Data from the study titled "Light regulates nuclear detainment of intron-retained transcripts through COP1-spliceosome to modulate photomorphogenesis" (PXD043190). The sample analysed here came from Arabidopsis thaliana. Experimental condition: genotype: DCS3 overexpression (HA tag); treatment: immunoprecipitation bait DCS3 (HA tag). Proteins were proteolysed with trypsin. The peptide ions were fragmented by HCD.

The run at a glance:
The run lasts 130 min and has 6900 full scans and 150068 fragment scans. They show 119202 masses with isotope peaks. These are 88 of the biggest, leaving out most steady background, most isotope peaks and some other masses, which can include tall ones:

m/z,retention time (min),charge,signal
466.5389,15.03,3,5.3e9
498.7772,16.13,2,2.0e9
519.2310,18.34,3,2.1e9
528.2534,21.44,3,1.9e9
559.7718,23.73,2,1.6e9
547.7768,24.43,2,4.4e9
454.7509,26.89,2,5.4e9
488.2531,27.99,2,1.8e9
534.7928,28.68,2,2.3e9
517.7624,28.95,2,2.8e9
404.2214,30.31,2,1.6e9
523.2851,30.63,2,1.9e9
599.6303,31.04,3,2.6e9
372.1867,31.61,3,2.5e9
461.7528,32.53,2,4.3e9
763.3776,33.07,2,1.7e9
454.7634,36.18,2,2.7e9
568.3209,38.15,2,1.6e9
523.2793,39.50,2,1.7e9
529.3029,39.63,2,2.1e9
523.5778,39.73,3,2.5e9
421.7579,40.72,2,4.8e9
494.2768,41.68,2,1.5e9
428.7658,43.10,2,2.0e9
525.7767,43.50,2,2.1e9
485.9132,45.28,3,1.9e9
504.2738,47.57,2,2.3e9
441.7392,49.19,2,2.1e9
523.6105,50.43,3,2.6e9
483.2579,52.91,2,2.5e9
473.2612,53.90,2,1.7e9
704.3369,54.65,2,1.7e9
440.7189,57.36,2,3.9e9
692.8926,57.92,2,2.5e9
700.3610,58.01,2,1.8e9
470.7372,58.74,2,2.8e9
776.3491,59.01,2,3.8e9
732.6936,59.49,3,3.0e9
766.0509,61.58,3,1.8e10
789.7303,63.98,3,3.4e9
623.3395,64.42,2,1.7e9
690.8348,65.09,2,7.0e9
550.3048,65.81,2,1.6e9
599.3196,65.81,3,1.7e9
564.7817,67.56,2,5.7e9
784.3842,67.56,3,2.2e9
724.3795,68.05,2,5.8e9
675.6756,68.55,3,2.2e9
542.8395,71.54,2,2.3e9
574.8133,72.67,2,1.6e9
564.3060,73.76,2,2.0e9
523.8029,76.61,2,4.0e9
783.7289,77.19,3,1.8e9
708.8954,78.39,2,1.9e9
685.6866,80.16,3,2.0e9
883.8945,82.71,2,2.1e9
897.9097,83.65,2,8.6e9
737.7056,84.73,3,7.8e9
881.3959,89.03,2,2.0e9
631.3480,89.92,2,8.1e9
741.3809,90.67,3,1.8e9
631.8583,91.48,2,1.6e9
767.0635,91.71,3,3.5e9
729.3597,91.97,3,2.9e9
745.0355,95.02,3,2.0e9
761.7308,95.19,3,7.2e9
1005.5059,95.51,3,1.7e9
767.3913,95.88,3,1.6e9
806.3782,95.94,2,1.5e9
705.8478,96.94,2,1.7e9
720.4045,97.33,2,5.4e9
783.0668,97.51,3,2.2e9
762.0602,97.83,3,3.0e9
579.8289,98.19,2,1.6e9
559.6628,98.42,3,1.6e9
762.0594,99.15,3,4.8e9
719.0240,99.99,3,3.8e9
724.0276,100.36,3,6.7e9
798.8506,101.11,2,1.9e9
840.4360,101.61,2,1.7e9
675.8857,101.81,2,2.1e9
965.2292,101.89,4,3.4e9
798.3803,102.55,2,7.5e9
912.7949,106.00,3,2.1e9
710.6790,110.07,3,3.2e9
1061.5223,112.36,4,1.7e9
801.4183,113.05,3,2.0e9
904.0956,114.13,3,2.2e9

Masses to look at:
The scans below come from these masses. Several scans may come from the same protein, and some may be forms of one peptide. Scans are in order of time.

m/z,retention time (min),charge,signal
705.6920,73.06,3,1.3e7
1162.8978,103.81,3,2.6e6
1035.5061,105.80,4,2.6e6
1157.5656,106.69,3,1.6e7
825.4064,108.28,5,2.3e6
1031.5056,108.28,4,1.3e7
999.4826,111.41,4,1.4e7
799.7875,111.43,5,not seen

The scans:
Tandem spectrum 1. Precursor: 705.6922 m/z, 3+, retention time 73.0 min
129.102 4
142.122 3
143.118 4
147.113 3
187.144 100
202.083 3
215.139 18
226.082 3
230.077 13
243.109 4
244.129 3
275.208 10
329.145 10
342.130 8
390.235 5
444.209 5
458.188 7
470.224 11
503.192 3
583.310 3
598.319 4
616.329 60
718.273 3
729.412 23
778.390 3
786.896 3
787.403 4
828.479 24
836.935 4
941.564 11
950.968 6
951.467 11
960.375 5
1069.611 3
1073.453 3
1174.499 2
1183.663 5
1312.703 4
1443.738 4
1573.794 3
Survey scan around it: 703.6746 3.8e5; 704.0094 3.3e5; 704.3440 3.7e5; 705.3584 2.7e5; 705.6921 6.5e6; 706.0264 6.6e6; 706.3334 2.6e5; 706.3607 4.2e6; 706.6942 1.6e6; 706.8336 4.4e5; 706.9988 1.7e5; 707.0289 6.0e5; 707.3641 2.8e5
Top candidate: TINDVEMENQIVLPEDKK
Estimated confidence: 99%
Assigned peaks: 129.102 [y1-18], 147.113 [y1], 187.144 [a2], 202.083 [int ND-28], 215.139 [b2], 230.077 [int ND], 243.109 [int NQ], 244.129 [int DK], 275.208 [y2], 329.145 [int NDV], 342.130 [int PED], 390.235 [y3], 444.209 [b4], 458.188 [int NDVE], 470.224 [int PEDK], 503.192 [int MENQ], 598.319 [y5-18], 616.329 [y5], 729.412 [y6], 778.390 [y13-17(2+)], 786.896 [y13(2+)], 787.403 [y13(2+)+i], 828.479 [y7], 941.564 [y8], 950.968 [y16(2+)], 951.467 [y16(2+)+i], 1069.611 [y9], 1174.499 [b10], 1183.663 [y10], 1312.703 [y11], 1443.738 [y12]

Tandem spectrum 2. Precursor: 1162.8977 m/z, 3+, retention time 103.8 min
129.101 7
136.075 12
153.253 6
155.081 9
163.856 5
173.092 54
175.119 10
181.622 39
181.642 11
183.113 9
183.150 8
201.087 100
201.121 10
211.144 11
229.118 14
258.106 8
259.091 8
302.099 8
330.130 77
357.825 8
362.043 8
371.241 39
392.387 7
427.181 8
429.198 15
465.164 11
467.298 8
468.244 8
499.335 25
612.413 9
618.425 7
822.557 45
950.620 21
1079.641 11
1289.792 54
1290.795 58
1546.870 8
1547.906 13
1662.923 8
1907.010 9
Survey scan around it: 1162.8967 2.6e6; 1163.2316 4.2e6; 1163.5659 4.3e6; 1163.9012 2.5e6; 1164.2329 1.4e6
Top candidate: AEEVYGEDVETLVM(+15.99)DEDEQPLEQPIIKPVR
Estimated confidence: 90%
Assigned peaks: 136.075 [immonium Y], 173.092 [a2], 175.119 [y1], 183.150 [int PL-28], 201.087 [b2], 201.121 [int EV-28], 211.144 [int PL], 229.118 [int EV], 258.106 [int EQ], 259.091 [int EE], 302.099 [int GED], 330.130 [b3], 371.241 [y3], 429.198 [b4], 465.164 [int YGED], 467.298 [y8-17(2+)], 468.244 [int EQPL], 499.335 [y4], 612.413 [y5], 822.557 [y7], 950.620 [y8], 1289.792 [y11], 1290.795 [y11+i]

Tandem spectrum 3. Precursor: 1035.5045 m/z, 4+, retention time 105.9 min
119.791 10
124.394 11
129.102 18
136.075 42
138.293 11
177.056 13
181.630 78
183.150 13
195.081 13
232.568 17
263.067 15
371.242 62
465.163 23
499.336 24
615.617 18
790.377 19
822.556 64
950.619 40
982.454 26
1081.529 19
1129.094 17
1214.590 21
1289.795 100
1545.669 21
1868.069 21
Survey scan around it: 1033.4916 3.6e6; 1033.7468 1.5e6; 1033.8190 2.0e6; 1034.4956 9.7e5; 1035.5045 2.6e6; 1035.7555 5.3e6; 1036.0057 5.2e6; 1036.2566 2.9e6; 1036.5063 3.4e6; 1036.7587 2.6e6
Relative to scan 2, this peptide measures about 652.32 Da heavier. Recurring here: that scan's y3, y4, y7, y8 and y11. Shifted by that mass: that scan's b3 to 982.454 (b8 here), b4 to 1081.529 (b9 here).
Top candidate: KYYPTAEEVYGEDVETLVM(+15.99)DEDEQPLEQPIIKPVR
Estimated confidence: 60%
Assigned peaks: 136.075 [immonium Y], 371.242 [y3], 465.163 [int YGED], 499.336 [y4], 822.556 [y7], 950.619 [y8], 982.454 [b8], 1081.529 [b9], 1289.795 [y11], 1545.669 [b13]

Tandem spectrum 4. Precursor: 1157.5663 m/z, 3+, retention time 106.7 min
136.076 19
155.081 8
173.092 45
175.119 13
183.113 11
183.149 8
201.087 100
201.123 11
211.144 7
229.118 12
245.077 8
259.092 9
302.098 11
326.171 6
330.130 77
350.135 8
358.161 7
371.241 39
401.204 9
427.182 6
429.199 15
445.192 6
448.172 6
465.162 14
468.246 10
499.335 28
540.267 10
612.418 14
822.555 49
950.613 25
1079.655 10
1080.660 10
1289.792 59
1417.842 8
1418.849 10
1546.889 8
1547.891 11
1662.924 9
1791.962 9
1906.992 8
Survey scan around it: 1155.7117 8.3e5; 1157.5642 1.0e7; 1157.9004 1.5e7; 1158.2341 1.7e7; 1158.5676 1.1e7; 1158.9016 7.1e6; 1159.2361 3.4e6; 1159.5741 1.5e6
Compared with scan 2, the neutral mass is about 15.99 Da lighter. Shared peaks include scan 2's b4, y1, y3, y4, y5, y7, y8 and y11.
Top candidate: AEEVYGEDVETLVMDEDEQPLEQPIIKPVR
Estimated confidence: 90%
Assigned peaks: 136.076 [immonium Y], 173.092 [a2], 175.119 [y1], 183.149 [int PL-28], 201.087 [b2], 201.123 [int EV-28], 211.144 [int PL], 229.118 [int EV], 245.077 [int ED], 259.092 [int EE], 302.098 [int GED], 330.130 [b3], 350.135 [int YGE], 358.161 [int EEV], 371.241 [y3], 401.204 [a4], 429.199 [b4], 445.192 [int DVET], 465.162 [int YGED], 468.246 [int EQPL], 499.335 [y4], 612.418 [y5], 822.555 [y7], 950.613 [y8], 1079.655 [y9], 1080.660 [y9+i], 1289.792 [y11], 1417.842 [y12], 1418.849 [y12+i], 1546.889 [y13], 1547.891 [y13+i]

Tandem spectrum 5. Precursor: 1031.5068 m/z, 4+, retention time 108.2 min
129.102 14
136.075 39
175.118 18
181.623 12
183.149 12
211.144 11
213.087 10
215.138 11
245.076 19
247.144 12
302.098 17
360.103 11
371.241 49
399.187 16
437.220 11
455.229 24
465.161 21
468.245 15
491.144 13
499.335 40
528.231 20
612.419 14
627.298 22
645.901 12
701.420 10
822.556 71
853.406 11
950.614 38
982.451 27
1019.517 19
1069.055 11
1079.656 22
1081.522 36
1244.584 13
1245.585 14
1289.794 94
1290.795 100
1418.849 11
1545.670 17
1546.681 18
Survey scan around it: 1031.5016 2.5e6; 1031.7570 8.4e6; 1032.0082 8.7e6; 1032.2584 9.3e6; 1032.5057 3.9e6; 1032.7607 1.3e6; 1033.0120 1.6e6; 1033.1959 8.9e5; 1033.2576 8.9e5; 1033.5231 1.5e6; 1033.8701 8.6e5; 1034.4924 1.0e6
Relative to scan 4, this peptide measures about 652.32 Da heavier. The peaks in common include that scan's y1, y3, y4, y5, y7, y8, y9 and y11. Shifted by that mass: scan 4's b2 to 853.406 (b7 here), b3 to 982.451 (b8 here), b4 to 1081.522 (b9 here).
Top candidate: KYYPTAEEVYGEDVETLVMDEDEQPLEQPIIKPVR
Estimated confidence: 90%
Assigned peaks: 136.075 [immonium Y], 175.118 [y1], 183.149 [int PL-28], 211.144 [int PL], 215.138 [int TL], 245.076 [int ED], 302.098 [int GED], 360.103 [int DED], 371.241 [y3], 399.187 [int PTAE], 437.220 [b3-18], 455.229 [b3], 465.161 [int YGED], 468.245 [int EQPL], 491.144 [int MDED], 499.335 [y4], 528.231 [int PTAEE], 612.419 [y5], 627.298 [int PTAEEV], 822.556 [y7], 853.406 [b7], 950.614 [y8], 982.451 [b8], 1079.656 [y9], 1081.522 [b9], 1244.584 [b10], 1245.585 [b10+i], 1289.794 [y11], 1290.795 [y11+i], 1545.670 [b13], 1546.681 [b13+i]

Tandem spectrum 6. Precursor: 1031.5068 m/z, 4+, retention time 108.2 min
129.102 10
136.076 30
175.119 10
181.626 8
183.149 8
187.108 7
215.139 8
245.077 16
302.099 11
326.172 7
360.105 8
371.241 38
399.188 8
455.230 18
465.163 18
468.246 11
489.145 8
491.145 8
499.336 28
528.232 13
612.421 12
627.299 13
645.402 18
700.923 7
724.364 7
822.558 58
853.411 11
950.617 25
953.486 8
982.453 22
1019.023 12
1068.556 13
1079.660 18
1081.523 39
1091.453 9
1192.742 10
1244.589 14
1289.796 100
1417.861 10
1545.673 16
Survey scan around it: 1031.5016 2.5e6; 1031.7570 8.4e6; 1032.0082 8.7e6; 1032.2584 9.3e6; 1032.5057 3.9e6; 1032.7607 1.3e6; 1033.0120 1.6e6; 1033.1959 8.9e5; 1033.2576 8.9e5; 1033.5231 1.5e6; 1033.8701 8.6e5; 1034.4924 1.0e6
Same precursor as scan 5 and at about the same time. Shared peaks include scan 5's y1, y3, y4, y5, y7, y8, y9 and y11.
Top candidate: KYYPTAEEVYGEDVETLVMDEDEQPLEQPIIKPVR
Estimated confidence: 99%
Assigned peaks: 136.076 [immonium Y], 175.119 [y1], 215.139 [int TL], 245.077 [int ED], 302.099 [int GED], 360.105 [int DED], 371.241 [y3], 399.188 [int PTAE], 455.230 [b3], 465.163 [int YGED], 468.246 [int EQPL], 489.145 [int DEDE], 491.145 [int MDED], 499.336 [y4], 528.232 [int PTAEE], 612.421 [y5], 627.299 [int PTAEEV], 645.402 [y11(2+)], 700.923 [y12-17(2+)], 724.364 [b6], 822.558 [y7], 853.411 [b7], 950.617 [y8], 982.453 [b8], 1019.023 [y17(2+)], 1068.556 [y18(2+)], 1079.660 [y9], 1081.523 [b9], 1192.742 [y10], 1244.589 [b10], 1289.796 [y11], 1417.861 [y12], 1545.673 [b13]

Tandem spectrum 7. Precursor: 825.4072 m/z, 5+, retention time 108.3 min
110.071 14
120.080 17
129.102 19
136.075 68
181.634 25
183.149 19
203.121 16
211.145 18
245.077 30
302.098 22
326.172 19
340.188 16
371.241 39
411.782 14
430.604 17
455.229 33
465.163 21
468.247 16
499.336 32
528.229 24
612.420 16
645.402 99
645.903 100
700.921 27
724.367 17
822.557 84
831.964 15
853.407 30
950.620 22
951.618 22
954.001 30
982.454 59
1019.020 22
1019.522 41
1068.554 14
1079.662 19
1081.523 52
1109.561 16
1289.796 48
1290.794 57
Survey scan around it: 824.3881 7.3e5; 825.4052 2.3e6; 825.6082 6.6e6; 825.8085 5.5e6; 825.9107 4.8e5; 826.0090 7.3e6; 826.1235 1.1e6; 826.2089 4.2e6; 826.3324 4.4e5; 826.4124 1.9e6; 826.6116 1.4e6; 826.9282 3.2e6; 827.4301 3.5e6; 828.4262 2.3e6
The same neutral mass as scan 5, at another charge and at about the same time. Shared peaks include that scan's b9, y3, y4, y5, y7, y8, y9 and y11.
Top candidate: KYYPTAEEVYGEDVETLVMDEDEQPLEQPIIKPVR
Estimated confidence: 90%
Assigned peaks: 136.075 [immonium Y], 183.149 [int PL-28], 211.145 [int PL], 245.077 [int ED], 302.098 [int GED], 340.188 [int PLE], 371.241 [y3], 411.782 [y7(2+)], 430.604 [y11(3+)], 455.229 [b3], 465.163 [int YGED], 468.247 [int EQPL], 499.336 [y4], 528.229 [int PTAEE], 612.420 [y5], 645.402 [y11(2+)], 645.903 [y11(2+)+i], 700.921 [y12-17(2+)], 724.367 [b6], 822.557 [y7], 853.407 [b7], 950.620 [y8], 951.618 [y8+i], 982.454 [b8], 1019.020 [y17(2+)], 1019.522 [y17(2+)+i], 1068.554 [y18(2+)], 1079.662 [y9], 1081.523 [b9], 1289.796 [y11], 1290.794 [y11+i]

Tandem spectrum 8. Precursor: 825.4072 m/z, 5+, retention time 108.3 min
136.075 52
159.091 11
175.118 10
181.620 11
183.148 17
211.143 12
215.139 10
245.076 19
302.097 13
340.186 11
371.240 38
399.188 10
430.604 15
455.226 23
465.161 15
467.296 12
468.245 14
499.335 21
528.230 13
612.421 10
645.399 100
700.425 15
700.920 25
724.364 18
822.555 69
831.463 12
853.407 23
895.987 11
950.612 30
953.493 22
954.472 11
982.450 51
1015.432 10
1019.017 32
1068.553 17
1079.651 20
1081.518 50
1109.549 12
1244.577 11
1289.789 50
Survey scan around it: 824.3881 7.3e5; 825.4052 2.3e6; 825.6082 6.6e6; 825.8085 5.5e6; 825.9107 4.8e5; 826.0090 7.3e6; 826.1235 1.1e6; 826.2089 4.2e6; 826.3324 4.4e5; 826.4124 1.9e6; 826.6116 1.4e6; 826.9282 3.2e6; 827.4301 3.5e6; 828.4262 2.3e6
The same precursor as scan 7 and at about the same time. The peaks in common include scan 7's y7, y8, y9, y11, y11(2+), y11(3+), y17(2+) and y18(2+).
Top candidate: KYYPTAEEVYGEDVETLVMDEDEQPLEQPIIKPVR
Estimated confidence: 99%
Assigned peaks: 136.075 [immonium Y], 175.118 [y1], 183.148 [int PL-28], 211.143 [int PL], 215.139 [int TL], 245.076 [int ED], 302.097 [int GED], 340.186 [int PLE], 371.240 [y3], 399.188 [int PTAE], 430.604 [y11(3+)], 455.226 [b3], 465.161 [int YGED], 467.296 [y8-17(2+)], 468.245 [int EQPL], 499.335 [y4], 528.230 [int PTAEE], 612.421 [y5], 645.399 [y11(2+)], 700.425 [y12-18(2+)], 700.920 [y12-17(2+)], 724.364 [b6], 822.555 [y7], 831.463 [y14(2+)], 853.407 [b7], 895.987 [y15(2+)], 950.612 [y8], 953.493 [y16(2+)], 982.450 [b8], 1019.017 [y17(2+)], 1068.553 [y18(2+)], 1079.651 [y9], 1081.518 [b9], 1244.577 [b10], 1289.789 [y11]

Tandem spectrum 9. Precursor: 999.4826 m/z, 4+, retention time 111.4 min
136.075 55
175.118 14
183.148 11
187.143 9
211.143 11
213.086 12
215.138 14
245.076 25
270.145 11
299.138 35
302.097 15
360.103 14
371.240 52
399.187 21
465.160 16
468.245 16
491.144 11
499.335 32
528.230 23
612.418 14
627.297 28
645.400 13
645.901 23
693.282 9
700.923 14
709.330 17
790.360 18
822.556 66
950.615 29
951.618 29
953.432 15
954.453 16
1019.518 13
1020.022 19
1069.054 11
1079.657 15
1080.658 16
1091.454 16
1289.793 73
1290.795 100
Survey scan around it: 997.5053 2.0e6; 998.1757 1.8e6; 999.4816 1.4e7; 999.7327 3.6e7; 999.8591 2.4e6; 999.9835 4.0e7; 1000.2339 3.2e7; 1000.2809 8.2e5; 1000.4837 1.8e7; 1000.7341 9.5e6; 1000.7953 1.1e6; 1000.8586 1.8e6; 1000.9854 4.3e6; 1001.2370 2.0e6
Against scan 5, the neutral mass is about 128.10 Da lighter. Shared peaks include scan 5's y1, y3, y4, y5, y7, y8, y9 and y11. Shifted by that mass: that scan's b9 to 953.432 (b8 here).
Top candidate: YYPTAEEVYGEDVETLVMDEDEQPLEQPIIKPVR
Estimated confidence: 90%
Assigned peaks: 136.075 [immonium Y], 175.118 [y1], 183.148 [int PL-28], 187.143 [int TL-28], 211.143 [int PL], 215.138 [int TL], 245.076 [int ED], 270.145 [int PTA], 299.138 [a2], 302.097 [int GED], 360.103 [int DED], 371.240 [y3], 399.187 [int PTAE], 465.160 [int YGED], 468.245 [int EQPL], 491.144 [int MDED], 499.335 [y4], 528.230 [int PTAEE], 612.418 [y5], 627.297 [int PTAEEV], 645.400 [y11(2+)], 700.923 [y12-17(2+)], 822.556 [y7], 950.615 [y8], 951.618 [y8+i], 953.432 [b8], 1079.657 [y9], 1080.658 [y9+i], 1289.793 [y11], 1290.795 [y11+i]

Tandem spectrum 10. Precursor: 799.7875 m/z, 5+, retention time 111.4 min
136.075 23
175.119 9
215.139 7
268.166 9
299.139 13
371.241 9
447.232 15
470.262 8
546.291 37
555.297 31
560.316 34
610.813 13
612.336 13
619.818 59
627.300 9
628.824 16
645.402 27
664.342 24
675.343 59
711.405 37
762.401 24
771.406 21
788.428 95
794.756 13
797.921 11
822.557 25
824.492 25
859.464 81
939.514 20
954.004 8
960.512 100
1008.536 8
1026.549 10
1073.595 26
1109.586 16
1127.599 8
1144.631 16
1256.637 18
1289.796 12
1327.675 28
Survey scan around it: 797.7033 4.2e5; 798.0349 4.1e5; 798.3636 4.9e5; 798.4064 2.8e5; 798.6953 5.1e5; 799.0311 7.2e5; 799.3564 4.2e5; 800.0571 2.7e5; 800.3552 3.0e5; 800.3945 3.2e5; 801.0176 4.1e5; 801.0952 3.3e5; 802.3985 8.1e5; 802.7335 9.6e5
Same neutral mass as scan 9, in a different charge state and at about the same time. The peaks in common include that scan's y1, y3, y7, y11 and y11(2+).
Top candidate: YYPTAEEVYGEDVETLVMDEDEQPLEQPIIKPVR
Estimated confidence: 60%
Assigned peaks: 136.075 [immonium Y], 175.119 [y1], 299.139 [a2], 371.241 [y3], 645.402 [y11(2+)], 822.557 [y7], 1289.796 [y11]

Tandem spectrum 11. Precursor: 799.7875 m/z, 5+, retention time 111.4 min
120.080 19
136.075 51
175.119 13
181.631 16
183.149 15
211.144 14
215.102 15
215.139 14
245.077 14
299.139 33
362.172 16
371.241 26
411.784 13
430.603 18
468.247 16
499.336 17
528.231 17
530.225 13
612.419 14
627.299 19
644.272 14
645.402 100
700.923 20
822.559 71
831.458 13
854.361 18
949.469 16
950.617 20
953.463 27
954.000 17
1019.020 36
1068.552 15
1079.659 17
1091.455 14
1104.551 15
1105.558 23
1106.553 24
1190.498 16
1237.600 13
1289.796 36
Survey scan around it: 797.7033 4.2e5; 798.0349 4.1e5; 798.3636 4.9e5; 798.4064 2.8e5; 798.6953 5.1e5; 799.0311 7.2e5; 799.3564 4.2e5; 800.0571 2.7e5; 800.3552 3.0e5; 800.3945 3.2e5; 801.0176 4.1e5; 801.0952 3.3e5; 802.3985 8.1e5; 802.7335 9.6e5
The same neutral mass as scan 9, at another charge and at about the same time. The peaks in common include scan 9's y3, y4, y5, y7, y8, y9, y11 and y11(2+).
Top candidate: YYPTAEEVYGEDVETLVMDEDEQPLEQPIIKPVR
Estimated confidence: 90%
Assigned peaks: 136.075 [immonium Y], 175.119 [y1], 183.149 [int PL-28], 211.144 [int PL], 215.102 [int DV], 215.139 [int TL], 245.077 [int ED], 299.139 [a2], 362.172 [int YPT], 371.241 [y3], 411.784 [y7(2+)], 430.603 [y11(3+)], 468.247 [int EQPL], 499.336 [y4], 528.231 [int PTAEE], 612.419 [y5], 627.299 [int PTAEEV], 645.402 [y11(2+)], 700.923 [y12-17(2+)], 822.559 [y7], 831.458 [y14(2+)], 854.361 [b7], 950.617 [y8], 1019.020 [y17(2+)], 1068.552 [y18(2+)], 1079.659 [y9], 1289.796 [y11]

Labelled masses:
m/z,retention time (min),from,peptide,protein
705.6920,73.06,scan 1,TINDVEMENQIVLPEDKK,CLO
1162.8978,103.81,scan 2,AEEVYGEDVETLVM(+15.99)DEDEQPLEQPIIKPVR,CLO
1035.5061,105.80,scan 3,KYYPTAEEVYGEDVETLVM(+15.99)DEDEQPLEQPIIKPVR (uncertain),"CLO, if the peptide is right"
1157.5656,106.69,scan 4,AEEVYGEDVETLVMDEDEQPLEQPIIKPVR,CLO
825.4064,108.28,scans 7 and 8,KYYPTAEEVYGEDVETLVMDEDEQPLEQPIIKPVR,CLO
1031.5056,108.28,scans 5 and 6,KYYPTAEEVYGEDVETLVMDEDEQPLEQPIIKPVR,CLO
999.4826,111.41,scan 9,YYPTAEEVYGEDVETLVMDEDEQPLEQPIIKPVR,CLO
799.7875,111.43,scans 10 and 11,YYPTAEEVYGEDVETLVMDEDEQPLEQPIIKPVR,CLO

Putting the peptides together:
- Scans 1, 2, 4, 5, 6, 7, 8, 9 and 11: 4 peptides of 110 kDa U5 small nuclear ribonucleoprotein component CLO (CLO, Q9LNC5). These scans cover residues 57-108 of its 987 residues. Scans 3 and 10 may belong here too.